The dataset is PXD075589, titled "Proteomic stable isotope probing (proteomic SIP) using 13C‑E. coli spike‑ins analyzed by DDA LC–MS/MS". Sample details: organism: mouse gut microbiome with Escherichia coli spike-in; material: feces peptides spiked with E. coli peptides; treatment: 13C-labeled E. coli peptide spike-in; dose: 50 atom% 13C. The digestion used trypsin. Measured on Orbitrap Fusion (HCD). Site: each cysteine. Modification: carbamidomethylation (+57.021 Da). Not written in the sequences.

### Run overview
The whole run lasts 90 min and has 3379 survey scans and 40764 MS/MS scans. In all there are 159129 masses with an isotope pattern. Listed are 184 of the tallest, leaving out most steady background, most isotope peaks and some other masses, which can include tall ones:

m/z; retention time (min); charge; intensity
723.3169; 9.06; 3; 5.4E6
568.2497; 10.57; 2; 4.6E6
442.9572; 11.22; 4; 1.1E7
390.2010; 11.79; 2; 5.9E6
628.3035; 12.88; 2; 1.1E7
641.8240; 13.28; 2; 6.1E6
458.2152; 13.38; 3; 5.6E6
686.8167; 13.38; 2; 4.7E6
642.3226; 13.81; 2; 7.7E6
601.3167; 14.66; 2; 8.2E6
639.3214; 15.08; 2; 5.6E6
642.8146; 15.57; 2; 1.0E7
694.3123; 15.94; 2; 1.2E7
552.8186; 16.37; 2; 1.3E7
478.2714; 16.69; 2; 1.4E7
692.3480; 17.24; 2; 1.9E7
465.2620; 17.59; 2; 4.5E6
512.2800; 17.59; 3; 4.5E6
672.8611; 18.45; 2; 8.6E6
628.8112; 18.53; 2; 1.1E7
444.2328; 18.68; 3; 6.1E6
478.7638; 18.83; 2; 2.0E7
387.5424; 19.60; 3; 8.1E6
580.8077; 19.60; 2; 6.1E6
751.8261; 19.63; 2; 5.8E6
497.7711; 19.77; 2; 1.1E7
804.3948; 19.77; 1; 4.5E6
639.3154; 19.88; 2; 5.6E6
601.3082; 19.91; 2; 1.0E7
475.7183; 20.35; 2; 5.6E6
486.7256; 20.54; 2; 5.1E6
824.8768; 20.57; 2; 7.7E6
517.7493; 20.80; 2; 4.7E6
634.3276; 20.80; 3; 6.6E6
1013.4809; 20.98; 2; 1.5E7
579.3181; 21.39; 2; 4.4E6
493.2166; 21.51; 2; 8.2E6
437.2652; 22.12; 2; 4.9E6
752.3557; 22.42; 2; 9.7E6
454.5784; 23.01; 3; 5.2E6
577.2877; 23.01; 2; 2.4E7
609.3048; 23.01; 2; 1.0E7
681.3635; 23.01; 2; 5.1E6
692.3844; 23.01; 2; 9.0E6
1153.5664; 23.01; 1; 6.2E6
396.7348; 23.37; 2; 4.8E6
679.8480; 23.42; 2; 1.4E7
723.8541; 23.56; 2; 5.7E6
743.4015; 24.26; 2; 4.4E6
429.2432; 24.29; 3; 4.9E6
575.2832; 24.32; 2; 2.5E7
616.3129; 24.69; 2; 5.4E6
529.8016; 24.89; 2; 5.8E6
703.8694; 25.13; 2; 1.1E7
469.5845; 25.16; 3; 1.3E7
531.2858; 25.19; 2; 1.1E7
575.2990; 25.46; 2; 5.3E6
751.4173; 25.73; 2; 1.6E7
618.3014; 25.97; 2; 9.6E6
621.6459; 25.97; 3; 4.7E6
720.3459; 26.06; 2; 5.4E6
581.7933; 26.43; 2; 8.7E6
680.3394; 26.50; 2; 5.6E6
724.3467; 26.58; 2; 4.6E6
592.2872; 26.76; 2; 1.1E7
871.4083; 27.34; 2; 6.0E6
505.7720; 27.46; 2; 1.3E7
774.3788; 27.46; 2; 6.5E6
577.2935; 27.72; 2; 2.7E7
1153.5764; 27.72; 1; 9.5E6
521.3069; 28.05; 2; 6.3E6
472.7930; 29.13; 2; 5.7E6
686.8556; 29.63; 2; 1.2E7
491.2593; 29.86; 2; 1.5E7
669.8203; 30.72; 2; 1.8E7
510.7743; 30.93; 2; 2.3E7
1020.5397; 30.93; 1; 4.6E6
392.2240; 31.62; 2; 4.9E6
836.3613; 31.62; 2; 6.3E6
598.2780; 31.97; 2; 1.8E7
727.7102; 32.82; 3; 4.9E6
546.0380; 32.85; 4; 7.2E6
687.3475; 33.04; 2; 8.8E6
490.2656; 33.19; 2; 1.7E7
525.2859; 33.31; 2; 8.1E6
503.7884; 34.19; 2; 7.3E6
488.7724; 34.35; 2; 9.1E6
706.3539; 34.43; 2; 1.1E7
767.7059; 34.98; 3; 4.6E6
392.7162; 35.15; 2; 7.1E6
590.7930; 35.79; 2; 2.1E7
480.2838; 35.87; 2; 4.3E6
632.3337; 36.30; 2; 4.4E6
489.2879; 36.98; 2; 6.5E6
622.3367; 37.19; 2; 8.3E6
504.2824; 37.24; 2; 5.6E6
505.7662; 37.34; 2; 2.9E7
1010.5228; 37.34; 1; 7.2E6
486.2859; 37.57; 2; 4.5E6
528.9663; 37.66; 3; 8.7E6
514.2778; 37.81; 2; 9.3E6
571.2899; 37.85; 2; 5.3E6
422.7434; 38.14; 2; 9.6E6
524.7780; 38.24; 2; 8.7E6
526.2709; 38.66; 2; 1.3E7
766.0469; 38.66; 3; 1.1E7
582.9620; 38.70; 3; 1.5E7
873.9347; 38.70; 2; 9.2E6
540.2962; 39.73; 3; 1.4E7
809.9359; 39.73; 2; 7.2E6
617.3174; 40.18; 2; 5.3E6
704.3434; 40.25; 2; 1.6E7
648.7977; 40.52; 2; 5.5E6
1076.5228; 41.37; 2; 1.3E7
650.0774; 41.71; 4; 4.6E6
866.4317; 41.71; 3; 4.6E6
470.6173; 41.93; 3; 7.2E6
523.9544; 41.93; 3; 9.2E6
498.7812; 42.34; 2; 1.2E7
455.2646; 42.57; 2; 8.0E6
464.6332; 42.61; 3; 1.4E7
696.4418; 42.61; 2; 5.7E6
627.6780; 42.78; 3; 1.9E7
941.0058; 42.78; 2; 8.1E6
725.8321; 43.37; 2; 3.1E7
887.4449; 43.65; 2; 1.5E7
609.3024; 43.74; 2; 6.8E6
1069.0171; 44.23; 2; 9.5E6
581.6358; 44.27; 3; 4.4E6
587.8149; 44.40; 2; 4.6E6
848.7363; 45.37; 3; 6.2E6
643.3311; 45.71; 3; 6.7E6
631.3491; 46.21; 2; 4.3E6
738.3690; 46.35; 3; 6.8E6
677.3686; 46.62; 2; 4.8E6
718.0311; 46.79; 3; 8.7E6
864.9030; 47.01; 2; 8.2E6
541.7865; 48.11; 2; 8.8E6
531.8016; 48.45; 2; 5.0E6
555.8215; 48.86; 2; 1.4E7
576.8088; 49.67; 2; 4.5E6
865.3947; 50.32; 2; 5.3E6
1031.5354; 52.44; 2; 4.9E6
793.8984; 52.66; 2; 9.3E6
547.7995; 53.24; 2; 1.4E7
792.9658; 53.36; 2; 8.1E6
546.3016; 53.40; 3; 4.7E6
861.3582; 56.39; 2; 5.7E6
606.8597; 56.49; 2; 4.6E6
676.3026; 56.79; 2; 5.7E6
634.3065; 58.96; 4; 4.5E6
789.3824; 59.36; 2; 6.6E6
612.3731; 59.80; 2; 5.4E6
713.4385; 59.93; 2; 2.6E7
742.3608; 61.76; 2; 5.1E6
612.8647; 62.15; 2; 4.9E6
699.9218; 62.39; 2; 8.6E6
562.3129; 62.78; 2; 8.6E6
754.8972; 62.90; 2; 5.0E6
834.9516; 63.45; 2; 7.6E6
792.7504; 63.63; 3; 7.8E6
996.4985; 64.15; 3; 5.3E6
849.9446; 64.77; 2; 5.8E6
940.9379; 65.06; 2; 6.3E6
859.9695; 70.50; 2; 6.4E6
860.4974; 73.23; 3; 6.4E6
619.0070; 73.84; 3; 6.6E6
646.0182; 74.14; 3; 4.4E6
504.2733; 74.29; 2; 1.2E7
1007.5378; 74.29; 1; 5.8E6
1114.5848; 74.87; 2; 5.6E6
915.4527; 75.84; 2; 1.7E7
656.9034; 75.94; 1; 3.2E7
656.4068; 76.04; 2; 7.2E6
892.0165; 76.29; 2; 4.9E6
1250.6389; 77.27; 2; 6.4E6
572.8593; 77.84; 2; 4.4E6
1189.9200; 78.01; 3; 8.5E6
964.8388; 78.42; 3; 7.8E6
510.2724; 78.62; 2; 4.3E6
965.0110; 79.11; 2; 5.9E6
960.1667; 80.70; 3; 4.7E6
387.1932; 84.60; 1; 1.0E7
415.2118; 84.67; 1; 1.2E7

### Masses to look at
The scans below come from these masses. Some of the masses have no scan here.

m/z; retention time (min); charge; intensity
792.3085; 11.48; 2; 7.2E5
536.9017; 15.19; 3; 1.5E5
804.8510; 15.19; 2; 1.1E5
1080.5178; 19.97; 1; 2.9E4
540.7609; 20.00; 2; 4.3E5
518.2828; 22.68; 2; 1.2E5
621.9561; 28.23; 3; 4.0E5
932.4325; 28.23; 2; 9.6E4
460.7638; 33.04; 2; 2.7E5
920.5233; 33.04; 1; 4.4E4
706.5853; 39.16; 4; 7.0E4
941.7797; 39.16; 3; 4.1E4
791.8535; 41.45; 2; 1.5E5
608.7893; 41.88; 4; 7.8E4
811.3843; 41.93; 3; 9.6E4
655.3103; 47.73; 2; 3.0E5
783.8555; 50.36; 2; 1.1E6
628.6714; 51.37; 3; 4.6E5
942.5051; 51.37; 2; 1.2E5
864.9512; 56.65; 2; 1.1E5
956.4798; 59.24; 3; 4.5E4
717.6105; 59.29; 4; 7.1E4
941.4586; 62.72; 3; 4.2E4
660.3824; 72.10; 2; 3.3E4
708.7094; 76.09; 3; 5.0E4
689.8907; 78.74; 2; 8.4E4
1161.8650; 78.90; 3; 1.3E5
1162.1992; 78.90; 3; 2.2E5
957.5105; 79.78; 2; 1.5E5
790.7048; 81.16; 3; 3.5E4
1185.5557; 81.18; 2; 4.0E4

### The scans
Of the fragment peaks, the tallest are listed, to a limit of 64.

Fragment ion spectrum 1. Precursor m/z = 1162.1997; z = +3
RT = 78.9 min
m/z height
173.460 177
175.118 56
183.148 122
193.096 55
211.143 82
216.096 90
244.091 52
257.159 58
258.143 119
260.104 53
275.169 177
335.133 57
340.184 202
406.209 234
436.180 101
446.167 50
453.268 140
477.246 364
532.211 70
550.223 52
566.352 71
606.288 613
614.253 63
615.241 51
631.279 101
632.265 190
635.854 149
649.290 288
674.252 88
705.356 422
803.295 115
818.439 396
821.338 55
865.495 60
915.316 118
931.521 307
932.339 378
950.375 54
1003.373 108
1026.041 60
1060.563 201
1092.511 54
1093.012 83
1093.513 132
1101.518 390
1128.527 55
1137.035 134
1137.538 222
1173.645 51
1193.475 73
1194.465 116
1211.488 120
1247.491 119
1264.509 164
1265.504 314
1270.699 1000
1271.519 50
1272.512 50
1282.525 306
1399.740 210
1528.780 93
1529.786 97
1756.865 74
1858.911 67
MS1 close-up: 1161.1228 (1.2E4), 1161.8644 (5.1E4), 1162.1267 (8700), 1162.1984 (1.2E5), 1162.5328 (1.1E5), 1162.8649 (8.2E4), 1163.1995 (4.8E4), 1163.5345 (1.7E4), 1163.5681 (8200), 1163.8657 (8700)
Candidate: GYNTNVGDEGGFAPSCTGGNEEPLELLVEAMQK with an M+1 precursor
Confidence: very high, 99%
Annotated peaks: 183.148: int(PL-CO); 193.096: a2; 211.143: int(PL); 216.096: int(NT); 244.091: int(NE); 257.159: y2-H2O; 258.143: y2-NH3; 260.104: int(MQ); 275.169: y2; 335.133: b3; 340.184: int(EPL); 406.209: y3; 436.180: b4; 446.167: int(PSCT); 453.268: int(PLEL); 477.246: y4; 532.211: b5-H2O; 550.223: b5; 566.352: int(PLELL); 606.288: y5; 631.279: b6-H2O; 632.265: b6-NH3; 635.854: y11(2+); 649.290: b6; 705.356: y6; 818.439: y7; 821.338: b8; 931.521: y8; 950.375: b9; 1060.563: y9; 1092.511: y20-H2O(2+); 1093.012: y20-NH3(2+); 1093.513: y20-NH3(2+) 13C; 1101.518: y20(2+); 1128.527: y21-NH3(2+); 1137.035: y21(2+); 1137.538: y21(2+) 13C; 1173.645: y10; 1193.475: b12-H2O; 1194.465: b12-NH3; 1211.488: b12; 1264.509: b13-H2O; 1265.504: b13-NH3; 1270.699: y11; 1282.525: b13; 1399.740: y12; 1528.780: y13; 1529.786: y13 13C; 1756.865: y16

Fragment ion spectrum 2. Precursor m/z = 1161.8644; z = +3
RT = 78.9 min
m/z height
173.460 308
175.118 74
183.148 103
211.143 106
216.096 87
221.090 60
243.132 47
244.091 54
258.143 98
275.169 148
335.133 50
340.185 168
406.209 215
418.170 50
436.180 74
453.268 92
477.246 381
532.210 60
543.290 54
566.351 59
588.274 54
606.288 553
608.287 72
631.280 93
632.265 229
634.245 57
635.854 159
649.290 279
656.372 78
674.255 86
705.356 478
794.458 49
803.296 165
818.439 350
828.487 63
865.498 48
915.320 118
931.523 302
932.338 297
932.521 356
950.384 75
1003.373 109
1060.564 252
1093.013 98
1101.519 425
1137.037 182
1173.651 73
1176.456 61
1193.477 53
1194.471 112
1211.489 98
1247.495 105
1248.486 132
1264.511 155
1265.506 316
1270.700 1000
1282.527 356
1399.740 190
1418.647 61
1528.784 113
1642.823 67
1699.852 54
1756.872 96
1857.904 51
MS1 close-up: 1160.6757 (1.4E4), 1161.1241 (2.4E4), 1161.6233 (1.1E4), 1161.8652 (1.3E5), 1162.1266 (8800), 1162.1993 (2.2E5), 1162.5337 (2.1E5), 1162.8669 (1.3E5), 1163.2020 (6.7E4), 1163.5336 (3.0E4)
Candidate: GYNTNVGDEGGFAPSCTGGNEEPLELLVEAMQK
Confidence: very high, 99%
Annotated peaks: 183.148: int(PL-CO); 211.143: int(PL); 216.096: int(NT); 221.090: b2; 243.132: int(LE); 244.091: int(NE); 258.143: y2-NH3; 275.169: y2; 335.133: b3; 340.185: int(EPL); 406.209: y3; 418.170: b4-H2O; 436.180: b4; 453.268: int(PLEL); 477.246: y4; 532.210: b5-H2O; 566.351: int(PLELL); 588.274: y5-H2O; 606.288: y5; 631.280: b6-H2O; 632.265: b6-NH3; 635.854: y11(2+); 649.290: b6; 705.356: y6; 818.439: y7; 931.523: y8; 932.521: y8 13C; 950.384: b9; 1060.564: y9; 1093.013: y20-NH3(2+); 1101.519: y20(2+); 1137.037: y21(2+); 1173.651: y10; 1193.477: b12-H2O; 1194.471: b12-NH3; 1211.489: b12; 1264.511: b13-H2O; 1265.506: b13-NH3; 1270.700: y11; 1282.527: b13; 1399.740: y12; 1528.784: y13; 1642.823: y14; 1699.852: y15; 1756.872: y16; 1857.904: y17

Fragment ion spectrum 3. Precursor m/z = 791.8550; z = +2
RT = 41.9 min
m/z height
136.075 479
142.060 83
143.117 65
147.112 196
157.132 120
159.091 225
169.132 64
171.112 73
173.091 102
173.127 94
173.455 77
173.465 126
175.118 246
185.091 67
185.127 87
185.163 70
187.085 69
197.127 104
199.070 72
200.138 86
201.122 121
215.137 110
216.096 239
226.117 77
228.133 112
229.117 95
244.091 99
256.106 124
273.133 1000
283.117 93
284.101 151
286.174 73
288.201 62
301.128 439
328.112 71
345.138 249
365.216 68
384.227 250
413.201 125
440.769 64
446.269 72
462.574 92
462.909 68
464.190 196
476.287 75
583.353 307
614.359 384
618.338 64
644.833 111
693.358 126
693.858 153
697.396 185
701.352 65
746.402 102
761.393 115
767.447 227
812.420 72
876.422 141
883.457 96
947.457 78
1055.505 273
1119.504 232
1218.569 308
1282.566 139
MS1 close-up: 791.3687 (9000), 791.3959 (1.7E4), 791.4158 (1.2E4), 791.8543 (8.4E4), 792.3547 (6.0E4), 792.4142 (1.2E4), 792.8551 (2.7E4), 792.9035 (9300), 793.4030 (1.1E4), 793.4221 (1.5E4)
Candidate: NWYGDADM(ox)PASALR
Confidence: very high, 99%
Annotated peaks: 136.075: immonium Y; 157.132: int(AL-CO); 159.091: immonium W; 175.118: y1; 185.127: int(AL); 244.091: int(GDA); 273.133: a2; 283.117: b2-H2O; 284.101: b2-NH3; 288.201: y2; 301.128: b2; 446.269: y4; 464.190: b3; 614.359: y6; 697.396: y7-CH4SO; 761.393: y7; 812.420: y8-CH4SO; 876.422: y8; 883.457: y9-CH4SO; 947.457: y9; 1055.505: y11-CH4SO; 1119.504: y11; 1218.569: y12-CH4SO; 1282.566: y12

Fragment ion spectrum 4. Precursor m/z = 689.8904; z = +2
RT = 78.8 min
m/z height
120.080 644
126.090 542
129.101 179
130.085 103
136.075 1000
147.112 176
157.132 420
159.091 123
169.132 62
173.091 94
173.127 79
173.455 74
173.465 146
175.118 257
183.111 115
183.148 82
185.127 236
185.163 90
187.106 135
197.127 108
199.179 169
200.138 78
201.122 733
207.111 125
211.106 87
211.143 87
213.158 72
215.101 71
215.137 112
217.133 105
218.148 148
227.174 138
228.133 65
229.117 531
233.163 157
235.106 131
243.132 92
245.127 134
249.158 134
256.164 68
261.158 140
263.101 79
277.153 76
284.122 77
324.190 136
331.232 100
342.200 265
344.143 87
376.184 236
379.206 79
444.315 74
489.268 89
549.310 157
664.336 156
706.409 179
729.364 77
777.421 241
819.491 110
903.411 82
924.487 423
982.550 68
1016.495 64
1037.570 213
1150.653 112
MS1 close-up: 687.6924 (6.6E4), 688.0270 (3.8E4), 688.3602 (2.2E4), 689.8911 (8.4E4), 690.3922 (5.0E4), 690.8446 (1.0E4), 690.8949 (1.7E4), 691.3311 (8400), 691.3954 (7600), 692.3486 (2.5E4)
Candidate: DILLFIDNIFR
Confidence: very high, 99%
Annotated peaks: 120.080: immonium F; 175.118: y1; 201.122: a2; 211.106: b2-H2O; 229.117: b2; 324.190: b3-H2O; 342.200: b3; 376.184: int(FID); 489.268: int(LFID); 549.310: y4; 664.336: y5; 777.421: y6; 924.487: y7; 1037.570: y8; 1150.653: y9

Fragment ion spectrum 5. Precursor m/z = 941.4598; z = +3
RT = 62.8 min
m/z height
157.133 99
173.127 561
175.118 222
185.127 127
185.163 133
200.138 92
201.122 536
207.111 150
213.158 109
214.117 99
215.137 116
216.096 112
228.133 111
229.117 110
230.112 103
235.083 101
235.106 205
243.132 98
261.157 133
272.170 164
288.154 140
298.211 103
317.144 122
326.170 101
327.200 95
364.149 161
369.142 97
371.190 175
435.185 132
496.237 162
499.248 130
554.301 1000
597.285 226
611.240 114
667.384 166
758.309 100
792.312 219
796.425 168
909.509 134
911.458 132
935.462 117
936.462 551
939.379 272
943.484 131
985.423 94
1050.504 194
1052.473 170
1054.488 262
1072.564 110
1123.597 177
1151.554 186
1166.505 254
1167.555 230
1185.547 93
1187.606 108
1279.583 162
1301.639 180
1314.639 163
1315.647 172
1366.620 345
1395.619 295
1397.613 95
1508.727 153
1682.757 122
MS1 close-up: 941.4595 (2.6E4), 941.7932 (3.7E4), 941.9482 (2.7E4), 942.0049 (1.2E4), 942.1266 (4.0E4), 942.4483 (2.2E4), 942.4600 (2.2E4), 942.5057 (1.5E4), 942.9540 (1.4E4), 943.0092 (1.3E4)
Candidate: VIHNPSYDQLFIDETNPELTGYEK
Confidence: high, 90%
Annotated peaks: 185.163: a2; 213.158: b2; 496.237: y4; 597.285: y5; 936.462: y8; 1050.504: y9; 1054.488: b9; 1151.554: y10; 1314.639: b11; 1315.647: b11 13C; 1395.619: y12

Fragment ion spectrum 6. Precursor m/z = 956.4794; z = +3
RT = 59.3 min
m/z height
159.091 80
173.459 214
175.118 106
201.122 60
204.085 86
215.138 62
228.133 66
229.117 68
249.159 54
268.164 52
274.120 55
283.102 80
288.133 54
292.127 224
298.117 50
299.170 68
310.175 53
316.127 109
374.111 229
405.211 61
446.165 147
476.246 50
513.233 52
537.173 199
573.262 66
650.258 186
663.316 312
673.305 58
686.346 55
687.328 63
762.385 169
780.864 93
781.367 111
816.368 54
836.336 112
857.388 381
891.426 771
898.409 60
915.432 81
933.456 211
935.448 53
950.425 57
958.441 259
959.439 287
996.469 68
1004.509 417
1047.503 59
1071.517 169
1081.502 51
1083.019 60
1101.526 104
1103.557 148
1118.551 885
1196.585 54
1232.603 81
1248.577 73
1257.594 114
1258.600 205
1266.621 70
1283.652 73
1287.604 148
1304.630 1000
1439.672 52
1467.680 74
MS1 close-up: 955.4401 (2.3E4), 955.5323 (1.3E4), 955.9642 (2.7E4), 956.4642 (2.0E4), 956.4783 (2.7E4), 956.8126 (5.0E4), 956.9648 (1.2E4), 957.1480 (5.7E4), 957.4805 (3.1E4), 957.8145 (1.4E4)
Candidate: GAYLANLAFTQIHPTCIPVHGEDQSK
Confidence: high, 90%
Annotated peaks: 274.120: b3-H2O; 292.127: b3; 405.211: b4; 476.246: b5; 573.262: b6-NH3; 686.346: b7-NH3; 996.469: y9; 1004.509: b10-H2O; 1047.503: y18(2+); 1083.019: y19(2+); 1196.585: y21(2+); 1467.680: y13

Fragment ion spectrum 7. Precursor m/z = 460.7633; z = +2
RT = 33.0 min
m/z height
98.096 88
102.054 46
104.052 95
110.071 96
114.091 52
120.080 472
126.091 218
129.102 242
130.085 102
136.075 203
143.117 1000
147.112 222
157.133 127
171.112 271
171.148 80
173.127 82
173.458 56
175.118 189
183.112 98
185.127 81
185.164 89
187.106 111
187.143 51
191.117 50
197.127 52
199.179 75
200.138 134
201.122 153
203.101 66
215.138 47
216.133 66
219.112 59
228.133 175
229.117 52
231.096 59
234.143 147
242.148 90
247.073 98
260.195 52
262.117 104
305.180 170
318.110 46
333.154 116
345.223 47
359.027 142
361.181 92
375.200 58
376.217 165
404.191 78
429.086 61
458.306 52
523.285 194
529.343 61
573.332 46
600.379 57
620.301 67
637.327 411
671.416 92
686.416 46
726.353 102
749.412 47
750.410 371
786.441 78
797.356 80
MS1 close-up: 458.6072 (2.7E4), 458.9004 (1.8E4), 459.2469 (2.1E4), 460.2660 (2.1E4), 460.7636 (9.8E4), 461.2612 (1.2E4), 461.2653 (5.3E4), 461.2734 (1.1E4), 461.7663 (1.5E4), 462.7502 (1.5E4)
Candidate: GIINFAASK
Confidence: very high, 99%
Annotated peaks: 120.080: immonium F; 129.102: y1-H2O; 130.085: y1-NH3; 143.117: a2; 147.112: y1; 171.112: b2; 191.117: int(FA-CO); 200.138: int(IN-CO); 216.133: y2-H2O; 219.112: int(FA); 228.133: int(IN); 234.143: y2; 262.117: int(NF); 305.180: y3; 333.154: int(NFA); 375.200: int(INF); 376.217: y4; 404.191: int(NFAA); 523.285: y5; 620.301: y6-NH3; 637.327: y6; 750.410: y7

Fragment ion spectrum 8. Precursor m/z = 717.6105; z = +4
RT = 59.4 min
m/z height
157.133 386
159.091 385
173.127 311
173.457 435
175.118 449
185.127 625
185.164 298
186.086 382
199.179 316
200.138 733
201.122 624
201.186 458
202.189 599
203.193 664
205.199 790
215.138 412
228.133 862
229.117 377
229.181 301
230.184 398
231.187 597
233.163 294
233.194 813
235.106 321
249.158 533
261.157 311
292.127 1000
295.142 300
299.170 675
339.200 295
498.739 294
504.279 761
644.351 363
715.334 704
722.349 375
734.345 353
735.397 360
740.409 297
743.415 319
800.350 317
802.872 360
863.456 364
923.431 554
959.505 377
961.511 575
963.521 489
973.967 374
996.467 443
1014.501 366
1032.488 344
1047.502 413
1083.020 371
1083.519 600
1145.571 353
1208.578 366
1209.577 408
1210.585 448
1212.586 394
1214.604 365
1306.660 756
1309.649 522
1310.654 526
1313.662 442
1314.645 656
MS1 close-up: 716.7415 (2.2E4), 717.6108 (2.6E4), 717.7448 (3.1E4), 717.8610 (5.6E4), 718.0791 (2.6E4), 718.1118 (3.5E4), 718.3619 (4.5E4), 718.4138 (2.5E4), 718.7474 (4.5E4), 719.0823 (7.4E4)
The same neutral mass as scan 6, in a different charge state and at about the same time. Shared peaks include scan 6's b3, y9, y18(2+) and y19(2+).
Candidate: GAYLANLAFTQIHPTCIPVHGEDQSK
Confidence: high, 90%
Annotated peaks: 292.127: b3; 498.739: y9(2+); 722.349: y19(3+); 734.345: y13(2+); 800.350: y7; 802.872: y14(2+); 973.967: y17(2+); 996.467: y9; 1047.502: y18(2+); 1083.020: y19(2+); 1083.519: y19(2+) 13C

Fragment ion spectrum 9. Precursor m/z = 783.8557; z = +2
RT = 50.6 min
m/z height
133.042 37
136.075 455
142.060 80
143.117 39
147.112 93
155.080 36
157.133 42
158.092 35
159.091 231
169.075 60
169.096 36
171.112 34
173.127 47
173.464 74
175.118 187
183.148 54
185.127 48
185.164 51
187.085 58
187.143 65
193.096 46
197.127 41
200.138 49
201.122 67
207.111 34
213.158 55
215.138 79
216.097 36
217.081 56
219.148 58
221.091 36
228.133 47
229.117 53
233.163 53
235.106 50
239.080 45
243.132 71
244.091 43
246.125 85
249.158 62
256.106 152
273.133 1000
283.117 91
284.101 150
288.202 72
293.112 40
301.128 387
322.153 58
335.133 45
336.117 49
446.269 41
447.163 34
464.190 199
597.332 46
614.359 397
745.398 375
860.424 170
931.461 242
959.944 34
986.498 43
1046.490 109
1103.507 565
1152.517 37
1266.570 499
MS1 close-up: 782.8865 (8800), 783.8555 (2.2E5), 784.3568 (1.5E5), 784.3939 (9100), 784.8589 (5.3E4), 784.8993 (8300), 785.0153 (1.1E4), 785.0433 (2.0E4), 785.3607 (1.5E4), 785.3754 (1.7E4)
Relative to scan 3, this peptide measures about 16.00 Da lighter. Shared peaks include scan 3's b2, b3, y1, y2, y4 and y6. Shifted by that mass: that scan's y7 to 745.398, y8 to 860.424, y9 to 931.461, y11 to 1103.507, y12 to 1266.570.
Candidate: NWYGDADMPASALR
Confidence: very high, 99%
Annotated peaks: 136.075: immonium Y; 157.133: int(AL-CO); 158.092: y1-NH3; 159.091: immonium W; 169.096: int(PA); 175.118: y1; 185.127: int(AL); 193.096: int(YG-CO); 221.091: int(YG); 244.091: int(GDA); 273.133: a2; 283.117: b2-H2O; 284.101: b2-NH3; 288.202: y2; 301.128: b2; 336.117: int(YGD); 446.269: y4; 447.163: b3-NH3; 464.190: b3; 597.332: y6-NH3; 614.359: y6; 745.398: y7; 860.424: y8; 931.461: y9; 1046.490: y10; 1103.507: y11; 1266.570: y12

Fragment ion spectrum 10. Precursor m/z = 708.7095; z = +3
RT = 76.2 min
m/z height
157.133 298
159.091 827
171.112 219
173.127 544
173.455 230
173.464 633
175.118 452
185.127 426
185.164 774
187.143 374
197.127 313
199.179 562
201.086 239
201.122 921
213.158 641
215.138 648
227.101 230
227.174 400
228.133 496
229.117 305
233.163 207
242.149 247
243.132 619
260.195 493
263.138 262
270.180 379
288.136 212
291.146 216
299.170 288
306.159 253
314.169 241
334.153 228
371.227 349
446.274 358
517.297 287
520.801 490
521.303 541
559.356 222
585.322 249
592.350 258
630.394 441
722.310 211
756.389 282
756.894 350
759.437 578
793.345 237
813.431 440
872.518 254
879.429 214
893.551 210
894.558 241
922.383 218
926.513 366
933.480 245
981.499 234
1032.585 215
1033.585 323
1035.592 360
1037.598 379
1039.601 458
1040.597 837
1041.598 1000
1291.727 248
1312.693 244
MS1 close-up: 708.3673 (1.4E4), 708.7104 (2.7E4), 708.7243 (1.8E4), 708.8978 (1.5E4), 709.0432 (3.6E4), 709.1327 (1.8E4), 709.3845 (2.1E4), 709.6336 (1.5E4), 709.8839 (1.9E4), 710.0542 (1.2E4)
Candidate: unidentified

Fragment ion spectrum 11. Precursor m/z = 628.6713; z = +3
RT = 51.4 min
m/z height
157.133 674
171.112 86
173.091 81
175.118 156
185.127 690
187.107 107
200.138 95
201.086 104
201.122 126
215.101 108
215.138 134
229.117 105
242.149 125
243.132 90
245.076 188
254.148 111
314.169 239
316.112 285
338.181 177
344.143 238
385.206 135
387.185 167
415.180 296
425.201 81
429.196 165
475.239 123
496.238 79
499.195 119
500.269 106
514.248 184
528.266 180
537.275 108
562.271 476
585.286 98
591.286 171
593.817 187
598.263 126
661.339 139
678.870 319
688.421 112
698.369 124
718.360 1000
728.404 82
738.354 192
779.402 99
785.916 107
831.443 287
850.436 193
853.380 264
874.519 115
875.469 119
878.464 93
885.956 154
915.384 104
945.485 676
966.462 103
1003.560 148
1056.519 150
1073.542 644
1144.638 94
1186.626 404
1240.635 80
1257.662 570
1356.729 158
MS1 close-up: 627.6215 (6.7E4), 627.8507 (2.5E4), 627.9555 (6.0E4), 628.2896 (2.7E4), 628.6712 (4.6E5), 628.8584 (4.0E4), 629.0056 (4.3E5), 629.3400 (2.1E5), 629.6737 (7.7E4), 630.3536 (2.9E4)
Candidate: IAEDVVALQNLGVSHYR
Confidence: very high, 99%
Annotated peaks: 157.133: a2; 171.112: int(VA); 173.091: int(AE-CO); 175.118: y1; 185.127: b2; 187.107: int(VS); 201.086: int(AE); 215.101: int(DV); 242.149: int(LQ); 245.076: int(ED); 314.169: b3; 316.112: int(AED); 338.181: y2; 344.143: int(EDV); 385.206: int(DVVA); 415.180: int(AEDV); 429.196: b4; 475.239: y3; 500.269: a5; 528.266: b5; 537.275: y9(2+); 562.271: y4; 593.817: y10(2+); 661.339: y5; 678.870: y12(2+); 698.369: b7; 718.360: y6; 728.404: y13(2+); 785.916: y14(2+); 831.443: y7; 850.436: y15(2+); 885.956: y16(2+); 945.485: y8; 1056.519: y9-NH3; 1073.542: y9; 1186.626: y10; 1240.635: y11-NH3; 1257.662: y11; 1356.729: y12
Likely co-fragmented peptide: DHM(ox)VVTSELDFGNSWK, charge 3, m/z 627.62; its peaks: 499.195: b4; 591.286: y5; 598.263: b5; 738.354: y6; 853.380: y7; 915.384: b8; 966.462: y8

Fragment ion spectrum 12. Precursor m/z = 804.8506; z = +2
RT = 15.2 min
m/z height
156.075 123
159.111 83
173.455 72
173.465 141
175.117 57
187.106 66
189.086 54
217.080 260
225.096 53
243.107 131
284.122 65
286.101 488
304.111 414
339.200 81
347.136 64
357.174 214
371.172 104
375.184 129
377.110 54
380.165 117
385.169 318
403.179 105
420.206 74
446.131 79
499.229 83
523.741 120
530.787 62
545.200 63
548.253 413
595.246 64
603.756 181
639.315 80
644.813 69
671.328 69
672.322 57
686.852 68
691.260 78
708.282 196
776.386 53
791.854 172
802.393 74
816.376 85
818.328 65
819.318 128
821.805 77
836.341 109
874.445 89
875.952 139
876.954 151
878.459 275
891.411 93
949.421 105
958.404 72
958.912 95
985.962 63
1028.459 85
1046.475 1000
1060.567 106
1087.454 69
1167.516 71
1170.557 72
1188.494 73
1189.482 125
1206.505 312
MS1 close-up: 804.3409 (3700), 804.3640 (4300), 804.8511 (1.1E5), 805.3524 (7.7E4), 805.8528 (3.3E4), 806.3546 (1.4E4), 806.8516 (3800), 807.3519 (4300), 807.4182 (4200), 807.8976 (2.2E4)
Candidate: TDSVCPLQCPAHSH
Confidence: very high, 99%
Annotated peaks: 156.075: y1; 159.111: int(SV-CO); 187.106: int(SV); 189.086: a2; 217.080: b2; 225.096: y2-H2O; 243.107: y2; 286.101: b3-H2O; 304.111: b3; 339.200: int(PLQ); 347.136: int(SVC); 371.172: int(CPL); 375.184: a4; 380.165: y3; 385.169: b4-H2O; 403.179: b4; 499.229: int(CPLQ); 523.741: y9(2+); 545.200: b5-H2O; 548.253: y5; 595.246: y10-NH3(2+); 603.756: y10(2+); 708.282: y6; 818.328: y7-H2O; 819.318: y7-NH3; 836.341: y7; 949.421: y8; 1028.459: y9-H2O; 1046.475: y9; 1188.494: y10-H2O; 1189.482: y10-NH3; 1206.505: y10

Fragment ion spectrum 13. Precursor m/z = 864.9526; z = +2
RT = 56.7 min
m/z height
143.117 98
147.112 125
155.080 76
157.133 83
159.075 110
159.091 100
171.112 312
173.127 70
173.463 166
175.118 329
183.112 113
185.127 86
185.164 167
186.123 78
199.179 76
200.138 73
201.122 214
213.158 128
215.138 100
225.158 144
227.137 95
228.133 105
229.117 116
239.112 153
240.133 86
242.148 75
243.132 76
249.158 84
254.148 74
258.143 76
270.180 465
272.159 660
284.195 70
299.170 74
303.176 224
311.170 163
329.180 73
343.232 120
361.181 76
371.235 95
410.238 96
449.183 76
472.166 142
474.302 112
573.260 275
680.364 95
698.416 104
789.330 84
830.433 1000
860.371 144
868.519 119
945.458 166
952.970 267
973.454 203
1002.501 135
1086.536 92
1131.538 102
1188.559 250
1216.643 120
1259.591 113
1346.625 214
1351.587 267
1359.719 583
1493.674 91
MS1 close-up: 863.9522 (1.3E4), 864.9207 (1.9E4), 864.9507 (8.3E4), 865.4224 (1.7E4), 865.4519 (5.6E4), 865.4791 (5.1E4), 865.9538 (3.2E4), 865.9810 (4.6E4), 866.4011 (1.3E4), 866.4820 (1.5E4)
Candidate: VAVISAGWDPGSDSIVR
Confidence: very high, 99%
Annotated peaks: 143.117: a2; 159.091: immonium W; 171.112: b2; 175.118: y1; 254.148: int(ISA-H2O); 270.180: b3; 272.159: int(ISA); 284.195: int(AVI); 329.180: int(ISAG); 474.302: y4; 830.433: y8; 945.458: y9; 1131.538: y10; 1188.559: y11; 1259.591: y12; 1346.625: y13

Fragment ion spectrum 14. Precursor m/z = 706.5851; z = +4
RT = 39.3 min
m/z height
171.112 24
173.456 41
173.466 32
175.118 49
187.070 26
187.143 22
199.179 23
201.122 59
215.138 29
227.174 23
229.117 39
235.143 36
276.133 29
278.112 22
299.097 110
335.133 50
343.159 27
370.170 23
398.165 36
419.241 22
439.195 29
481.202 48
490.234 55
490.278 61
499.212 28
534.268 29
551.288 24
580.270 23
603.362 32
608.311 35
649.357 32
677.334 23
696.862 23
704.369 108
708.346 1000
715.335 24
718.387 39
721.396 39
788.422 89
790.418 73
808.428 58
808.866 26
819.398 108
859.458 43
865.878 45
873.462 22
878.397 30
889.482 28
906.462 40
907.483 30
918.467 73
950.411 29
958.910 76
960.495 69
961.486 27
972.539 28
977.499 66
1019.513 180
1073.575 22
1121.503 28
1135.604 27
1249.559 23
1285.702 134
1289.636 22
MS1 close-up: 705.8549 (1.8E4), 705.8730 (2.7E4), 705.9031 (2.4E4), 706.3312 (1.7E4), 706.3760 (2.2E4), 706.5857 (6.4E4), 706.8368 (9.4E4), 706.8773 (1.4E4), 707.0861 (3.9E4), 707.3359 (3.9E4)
Candidate: IGATHAGISVGEDGATHQCNEDIALMR
Confidence: very high, 99%
Annotated peaks: 171.112: b2; 175.118: y1; 419.241: y3; 490.278: y4; 551.288: b6; 603.362: y5; 608.311: b7; 718.387: y6; 721.396: b8; 790.418: b9-H2O; 808.428: b9; 865.878: y15(2+); 889.482: b10-H2O; 958.910: y17(2+); 1121.503: y9; 1249.559: y10

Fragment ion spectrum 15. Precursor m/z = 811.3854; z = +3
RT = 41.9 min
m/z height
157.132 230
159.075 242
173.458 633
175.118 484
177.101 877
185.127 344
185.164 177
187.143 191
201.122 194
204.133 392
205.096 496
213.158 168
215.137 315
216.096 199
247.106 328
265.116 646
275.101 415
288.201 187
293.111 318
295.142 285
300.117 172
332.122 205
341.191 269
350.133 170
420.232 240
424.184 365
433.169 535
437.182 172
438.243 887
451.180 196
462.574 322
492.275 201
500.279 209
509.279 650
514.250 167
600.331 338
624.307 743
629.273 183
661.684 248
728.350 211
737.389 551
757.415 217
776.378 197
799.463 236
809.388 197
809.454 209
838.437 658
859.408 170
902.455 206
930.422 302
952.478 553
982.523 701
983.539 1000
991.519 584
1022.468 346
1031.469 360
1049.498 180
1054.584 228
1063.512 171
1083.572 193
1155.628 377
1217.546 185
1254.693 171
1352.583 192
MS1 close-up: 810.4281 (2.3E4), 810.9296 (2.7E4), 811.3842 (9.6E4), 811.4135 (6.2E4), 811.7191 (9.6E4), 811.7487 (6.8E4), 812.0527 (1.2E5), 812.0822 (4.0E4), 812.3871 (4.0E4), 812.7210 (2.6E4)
Candidate: GFMTTIHAYTNDQNTLDAPHGK
Confidence: very high, 99%
Annotated peaks: 177.101: a2; 204.133: y2; 205.096: b2; 341.191: y3; 420.232: y4-H2O; 437.182: b4; 438.243: y4; 509.279: y5; 624.307: y6; 737.389: y7; 838.437: y8; 859.408: b8; 952.478: y9; 1022.468: b9; 1063.512: y10-NH3; 1352.583: b12

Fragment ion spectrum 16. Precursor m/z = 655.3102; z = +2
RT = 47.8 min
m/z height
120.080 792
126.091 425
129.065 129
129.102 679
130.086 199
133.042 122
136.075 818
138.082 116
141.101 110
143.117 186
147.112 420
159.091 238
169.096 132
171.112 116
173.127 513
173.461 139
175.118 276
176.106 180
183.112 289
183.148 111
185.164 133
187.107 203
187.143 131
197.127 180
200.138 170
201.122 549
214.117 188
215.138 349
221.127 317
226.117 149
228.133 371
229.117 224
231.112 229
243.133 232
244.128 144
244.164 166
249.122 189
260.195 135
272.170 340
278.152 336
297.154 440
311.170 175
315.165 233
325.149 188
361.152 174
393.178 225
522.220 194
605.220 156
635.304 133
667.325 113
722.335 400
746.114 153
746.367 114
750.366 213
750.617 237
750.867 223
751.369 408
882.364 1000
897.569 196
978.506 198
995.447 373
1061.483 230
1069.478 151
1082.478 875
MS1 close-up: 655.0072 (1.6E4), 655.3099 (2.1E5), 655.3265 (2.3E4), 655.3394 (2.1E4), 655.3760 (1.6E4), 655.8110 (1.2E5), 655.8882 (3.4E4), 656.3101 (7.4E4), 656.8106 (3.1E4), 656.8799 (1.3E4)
Candidate: AGVSICSLEDMK
Confidence: very high, 99%
Annotated peaks: 129.065: b2; 129.102: y1-H2O; 130.086: y1-NH3; 133.042: immonium C(cam); 147.112: y1; 200.138: a3; 226.117: int(GVS-H2O); 228.133: b3; 244.128: int(GVS); 278.152: y2; 297.154: b4-H2O; 315.165: b4; 361.152: int(SIC); 393.178: y3; 522.220: y4; 635.304: y5; 722.335: y6; 882.364: y7; 995.447: y8; 1082.478: y9

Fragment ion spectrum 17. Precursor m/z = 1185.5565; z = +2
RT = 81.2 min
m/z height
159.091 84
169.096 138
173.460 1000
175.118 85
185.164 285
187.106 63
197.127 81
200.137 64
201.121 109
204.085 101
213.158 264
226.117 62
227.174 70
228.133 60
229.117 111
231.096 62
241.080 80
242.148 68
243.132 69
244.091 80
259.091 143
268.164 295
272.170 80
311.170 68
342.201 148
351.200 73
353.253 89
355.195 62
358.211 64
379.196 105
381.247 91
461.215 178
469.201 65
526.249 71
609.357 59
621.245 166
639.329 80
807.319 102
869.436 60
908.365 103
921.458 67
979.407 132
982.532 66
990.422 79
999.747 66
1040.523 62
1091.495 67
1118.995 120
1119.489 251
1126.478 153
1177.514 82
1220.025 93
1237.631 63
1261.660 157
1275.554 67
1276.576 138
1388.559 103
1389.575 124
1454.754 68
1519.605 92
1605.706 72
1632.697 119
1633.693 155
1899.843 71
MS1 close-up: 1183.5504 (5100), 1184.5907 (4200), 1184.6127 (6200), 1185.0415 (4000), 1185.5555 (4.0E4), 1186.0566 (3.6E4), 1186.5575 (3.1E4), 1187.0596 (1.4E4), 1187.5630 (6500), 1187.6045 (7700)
Candidate: IVEEPAVLMDFFATWCGPCK
Confidence: very high, 99%
Annotated peaks: 159.091: immonium W; 185.164: a2; 213.158: b2; 268.164: int(PAV); 342.201: b3; 381.247: int(PAVL); 461.215: y4; 621.245: y5; 639.329: b6; 807.319: y6; 908.365: y7; 979.407: y8; 982.532: b9; 1126.478: y9; 1388.559: y11; 1519.605: y12; 1632.697: y13; 1633.693: y13 13C; 1899.843: y16

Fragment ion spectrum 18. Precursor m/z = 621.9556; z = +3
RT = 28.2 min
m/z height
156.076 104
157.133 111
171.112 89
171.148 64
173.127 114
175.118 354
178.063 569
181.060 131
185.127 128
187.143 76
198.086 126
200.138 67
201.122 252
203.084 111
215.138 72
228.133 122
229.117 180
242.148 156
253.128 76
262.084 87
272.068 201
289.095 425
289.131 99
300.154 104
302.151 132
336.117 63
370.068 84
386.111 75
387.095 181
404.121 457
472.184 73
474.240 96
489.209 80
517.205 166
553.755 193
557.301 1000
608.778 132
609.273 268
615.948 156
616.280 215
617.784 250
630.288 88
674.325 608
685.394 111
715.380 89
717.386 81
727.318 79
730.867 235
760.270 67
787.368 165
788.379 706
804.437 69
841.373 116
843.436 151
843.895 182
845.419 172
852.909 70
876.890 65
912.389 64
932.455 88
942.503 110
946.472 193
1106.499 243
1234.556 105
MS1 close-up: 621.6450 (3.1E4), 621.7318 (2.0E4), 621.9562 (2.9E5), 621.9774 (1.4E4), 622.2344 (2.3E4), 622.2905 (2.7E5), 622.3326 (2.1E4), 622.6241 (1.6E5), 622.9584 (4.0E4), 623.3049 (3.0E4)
Candidate: CQDILQCTCKPGLDR
Confidence: very high, 99%
Annotated peaks: 171.112: int(GL); 175.118: y1; 201.122: int(DI-CO); 229.117: int(DI); 242.148: int(LQ); 262.084: int(CT); 272.068: b2-NH3; 289.095: b2; 289.131: int(CK); 386.111: b3-H2O; 387.095: b3-NH3; 404.121: b3; 489.209: a4; 517.205: b4; 553.755: y9(2+); 557.301: y5; 608.778: y10-H2O(2+); 609.273: y10-NH3(2+); 615.948: p-H2O(3+); 616.280: p-NH3(3+); 617.784: y10(2+); 630.288: b5; 674.325: y11(2+); 685.394: y6; 730.867: y12(2+); 788.379: y13(2+); 843.895: y14-NH3(2+); 845.419: y7; 946.472: y8; 1106.499: y9; 1234.556: y10

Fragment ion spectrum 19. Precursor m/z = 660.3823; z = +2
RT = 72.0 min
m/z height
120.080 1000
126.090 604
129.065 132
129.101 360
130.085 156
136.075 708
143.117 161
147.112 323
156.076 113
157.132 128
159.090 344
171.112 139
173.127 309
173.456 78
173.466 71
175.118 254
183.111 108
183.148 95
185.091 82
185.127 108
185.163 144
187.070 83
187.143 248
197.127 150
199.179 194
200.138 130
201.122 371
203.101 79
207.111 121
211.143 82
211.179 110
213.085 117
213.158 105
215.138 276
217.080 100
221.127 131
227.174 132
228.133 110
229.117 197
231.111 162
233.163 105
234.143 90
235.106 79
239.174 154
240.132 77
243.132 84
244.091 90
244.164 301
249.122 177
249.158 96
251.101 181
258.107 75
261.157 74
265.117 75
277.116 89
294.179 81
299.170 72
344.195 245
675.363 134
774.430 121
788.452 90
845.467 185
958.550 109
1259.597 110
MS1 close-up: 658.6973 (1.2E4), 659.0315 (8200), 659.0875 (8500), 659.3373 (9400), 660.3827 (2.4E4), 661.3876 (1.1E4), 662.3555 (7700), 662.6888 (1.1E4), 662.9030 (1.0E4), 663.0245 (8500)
Candidate: FTILAVAEGAISK
Confidence: very high, 99%
Annotated peaks: 120.080: immonium F; 129.101: y1-H2O; 130.085: y1-NH3; 147.112: y1; 221.127: a2; 231.111: b2-H2O; 234.143: y2; 249.122: b2; 258.107: int(AEG); 344.195: b3-H2O; 675.363: y7; 774.430: y8; 845.467: b8; 958.550: y10

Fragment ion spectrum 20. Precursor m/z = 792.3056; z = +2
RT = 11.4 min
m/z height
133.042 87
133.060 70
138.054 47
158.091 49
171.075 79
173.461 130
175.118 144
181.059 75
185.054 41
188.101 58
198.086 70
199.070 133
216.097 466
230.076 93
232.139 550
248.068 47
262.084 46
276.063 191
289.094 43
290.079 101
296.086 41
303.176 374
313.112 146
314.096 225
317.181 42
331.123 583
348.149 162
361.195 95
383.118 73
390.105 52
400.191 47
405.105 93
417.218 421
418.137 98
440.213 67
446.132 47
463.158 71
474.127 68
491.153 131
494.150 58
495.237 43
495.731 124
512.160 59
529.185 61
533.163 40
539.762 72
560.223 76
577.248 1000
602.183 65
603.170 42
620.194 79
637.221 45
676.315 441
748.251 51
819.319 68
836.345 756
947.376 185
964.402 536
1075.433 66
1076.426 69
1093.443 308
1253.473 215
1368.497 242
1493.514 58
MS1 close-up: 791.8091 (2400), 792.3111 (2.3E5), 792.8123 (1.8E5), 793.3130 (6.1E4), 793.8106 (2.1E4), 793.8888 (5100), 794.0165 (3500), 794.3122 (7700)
Candidate: TNDCEQCVCNAGR
Confidence: very high, 99%
Annotated peaks: 133.042: immonium C(cam); 158.091: y1-NH3; 175.118: y1; 188.101: a2; 198.086: b2-H2O; 199.070: b2-NH3; 216.097: b2; 230.076: int(ND); 232.139: y2; 248.068: int(DC-CO); 262.084: int(CE-CO); 276.063: int(DC); 289.094: int(QC); 290.079: int(CE); 303.176: y3; 313.112: b3-H2O; 314.096: b3-NH3; 331.123: b3; 390.105: int(NDC); 400.191: y4-NH3; 405.105: int(DCE); 417.218: y4; 418.137: int(CEQ); 463.158: a4; 474.127: b4-NH3; 491.153: b4; 533.163: int(DCEQ); 560.223: y5-NH3; 577.248: y5; 602.183: b5-H2O; 603.170: b5-NH3; 620.194: b5; 676.315: y6; 748.251: b6; 819.319: y7-NH3; 836.345: y7; 947.376: y8-NH3; 964.402: y8; 1075.433: y9-H2O; 1076.426: y9-NH3; 1093.443: y9; 1253.473: y10; 1368.497: y11

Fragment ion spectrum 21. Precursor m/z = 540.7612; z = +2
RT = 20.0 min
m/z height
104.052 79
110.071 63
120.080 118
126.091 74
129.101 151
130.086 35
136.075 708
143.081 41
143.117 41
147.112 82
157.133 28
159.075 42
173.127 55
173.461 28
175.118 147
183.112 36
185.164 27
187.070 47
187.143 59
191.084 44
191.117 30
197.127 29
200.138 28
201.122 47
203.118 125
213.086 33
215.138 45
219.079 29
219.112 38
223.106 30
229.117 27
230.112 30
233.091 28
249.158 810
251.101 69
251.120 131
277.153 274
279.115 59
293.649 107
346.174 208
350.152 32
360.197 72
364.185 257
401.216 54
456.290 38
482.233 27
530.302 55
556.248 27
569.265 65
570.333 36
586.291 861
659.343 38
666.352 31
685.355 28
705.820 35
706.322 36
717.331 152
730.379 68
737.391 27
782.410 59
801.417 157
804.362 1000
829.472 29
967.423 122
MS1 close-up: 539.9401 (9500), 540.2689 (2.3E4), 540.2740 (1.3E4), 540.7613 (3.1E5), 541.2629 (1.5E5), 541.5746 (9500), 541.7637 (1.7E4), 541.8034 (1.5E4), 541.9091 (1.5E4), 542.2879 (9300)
Candidate: LYSMPENAR
Confidence: very high, 99%
Annotated peaks: 104.052: immonium M; 136.075: immonium Y; 175.118: y1; 191.084: int(SM-CO); 219.079: int(SM); 223.106: int(YS-CO); 233.091: int(YS-H2O); 249.158: a2; 251.101: int(YS); 277.153: b2; 293.649: y5(2+); 346.174: b3-H2O; 360.197: y3; 364.185: b3; 569.265: y5-NH3; 586.291: y5; 717.331: y6; 804.362: y7; 967.423: y8

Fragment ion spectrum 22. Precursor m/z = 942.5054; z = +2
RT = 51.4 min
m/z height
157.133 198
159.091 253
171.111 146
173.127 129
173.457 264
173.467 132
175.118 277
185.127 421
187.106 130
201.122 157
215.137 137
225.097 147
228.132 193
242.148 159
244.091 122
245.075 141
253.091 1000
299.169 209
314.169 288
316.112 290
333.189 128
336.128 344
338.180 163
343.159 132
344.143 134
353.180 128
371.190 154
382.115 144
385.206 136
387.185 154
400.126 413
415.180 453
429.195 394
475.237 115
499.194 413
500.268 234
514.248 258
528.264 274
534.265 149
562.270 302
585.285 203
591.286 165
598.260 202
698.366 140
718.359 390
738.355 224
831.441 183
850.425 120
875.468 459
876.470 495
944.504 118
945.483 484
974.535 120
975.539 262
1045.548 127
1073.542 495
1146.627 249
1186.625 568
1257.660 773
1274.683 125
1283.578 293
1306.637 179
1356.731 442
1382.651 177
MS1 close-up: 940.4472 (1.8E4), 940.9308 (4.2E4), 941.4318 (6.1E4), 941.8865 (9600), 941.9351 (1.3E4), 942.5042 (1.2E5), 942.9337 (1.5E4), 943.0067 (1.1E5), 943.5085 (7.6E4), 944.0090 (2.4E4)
Same neutral mass as scan 11, in a different charge state and at about the same time. Recurring here: that scan's y4, y6, y7, y8, y9, y10, y11 and y12.
Candidate: IAEDVVALQNLGVSHYR
Confidence: very high, 99%
Annotated peaks: 157.133: a2; 175.118: y1; 185.127: b2; 314.169: b3; 316.112: int(AED); 338.180: y2; 344.143: int(EDV); 385.206: int(DVVA); 415.180: int(AEDV); 429.195: b4; 475.237: y3; 500.268: a5; 528.264: b5; 562.270: y4; 698.366: b7; 718.359: y6; 831.441: y7; 945.483: y8; 1073.542: y9; 1186.625: y10; 1257.660: y11; 1356.731: y12
Likely co-fragmented peptide: DHM(ox)VVTSELDFGNSWK, charge 2, m/z 940.93; its peaks: 253.091: b2; 333.189: y2; 400.126: b3; 499.194: b4; 534.265: y4; 591.286: y5; 598.260: b5; 738.355: y6; 1283.578: y11; 1382.651: y12

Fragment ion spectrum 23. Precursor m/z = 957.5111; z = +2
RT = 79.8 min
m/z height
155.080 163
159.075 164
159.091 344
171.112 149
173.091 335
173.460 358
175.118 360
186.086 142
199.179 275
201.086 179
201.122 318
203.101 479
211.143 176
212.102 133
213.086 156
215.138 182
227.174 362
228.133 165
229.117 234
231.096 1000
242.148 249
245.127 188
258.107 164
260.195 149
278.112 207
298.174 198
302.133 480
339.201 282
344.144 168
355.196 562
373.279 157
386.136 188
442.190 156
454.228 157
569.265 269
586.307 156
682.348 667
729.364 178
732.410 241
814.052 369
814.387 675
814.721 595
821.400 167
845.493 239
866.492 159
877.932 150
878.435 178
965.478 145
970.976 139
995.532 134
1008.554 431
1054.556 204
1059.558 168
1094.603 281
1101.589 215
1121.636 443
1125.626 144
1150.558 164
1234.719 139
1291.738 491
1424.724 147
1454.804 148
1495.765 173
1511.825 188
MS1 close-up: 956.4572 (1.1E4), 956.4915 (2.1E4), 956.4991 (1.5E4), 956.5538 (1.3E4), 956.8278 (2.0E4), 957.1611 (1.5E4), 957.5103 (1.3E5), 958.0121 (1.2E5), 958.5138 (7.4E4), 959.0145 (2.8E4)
Candidate: TEATGYGLLYLTNALWK
Confidence: high, 90%
Annotated peaks: 159.091: immonium W; 203.101: a2; 213.086: b2-H2O; 231.096: b2; 278.112: int(GYG); 302.133: b3; 442.190: b5-H2O; 732.410: y6; 845.493: y7; 1008.554: y8; 1121.636: y9; 1234.719: y10; 1291.738: y11; 1454.804: y12; 1511.825: y13

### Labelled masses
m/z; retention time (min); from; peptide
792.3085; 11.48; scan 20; TNDCEQCVCNAGR
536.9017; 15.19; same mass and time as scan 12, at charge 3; TDSVCPLQCPAHSH
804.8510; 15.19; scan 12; TDSVCPLQCPAHSH
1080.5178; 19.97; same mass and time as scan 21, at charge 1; LYSMPENAR
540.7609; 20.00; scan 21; LYSMPENAR
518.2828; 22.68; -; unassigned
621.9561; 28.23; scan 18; CQDILQCTCKPGLDR
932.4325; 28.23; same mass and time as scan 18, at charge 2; CQDILQCTCKPGLDR
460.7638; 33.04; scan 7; GIINFAASK
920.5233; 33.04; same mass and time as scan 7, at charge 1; GIINFAASK
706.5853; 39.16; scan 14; IGATHAGISVGEDGATHQCNEDIALMR
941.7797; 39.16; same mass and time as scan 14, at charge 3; IGATHAGISVGEDGATHQCNEDIALMR
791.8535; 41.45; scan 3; NWYGDADM(ox)PASALR
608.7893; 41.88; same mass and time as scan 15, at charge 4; GFMTTIHAYTNDQNTLDAPHGK
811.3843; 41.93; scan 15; GFMTTIHAYTNDQNTLDAPHGK
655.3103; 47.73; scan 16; AGVSICSLEDMK
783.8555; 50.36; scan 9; NWYGDADMPASALR
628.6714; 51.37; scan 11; IAEDVVALQNLGVSHYR
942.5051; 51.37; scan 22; IAEDVVALQNLGVSHYR
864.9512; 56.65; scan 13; VAVISAGWDPGSDSIVR
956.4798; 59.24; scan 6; GAYLANLAFTQIHPTCIPVHGEDQSK
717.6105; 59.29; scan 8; GAYLANLAFTQIHPTCIPVHGEDQSK
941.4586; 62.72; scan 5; VIHNPSYDQLFIDETNPELTGYEK
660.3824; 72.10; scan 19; FTILAVAEGAISK
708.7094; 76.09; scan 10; unassigned
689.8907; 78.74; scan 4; DILLFIDNIFR
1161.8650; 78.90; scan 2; GYNTNVGDEGGFAPSCTGGNEEPLELLVEAMQK
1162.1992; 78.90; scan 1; GYNTNVGDEGGFAPSCTGGNEEPLELLVEAMQK with an M+1 precursor
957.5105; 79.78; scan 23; TEATGYGLLYLTNALWK
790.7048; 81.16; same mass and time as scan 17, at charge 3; IVEEPAVLMDFFATWCGPCK
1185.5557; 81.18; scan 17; IVEEPAVLMDFFATWCGPCK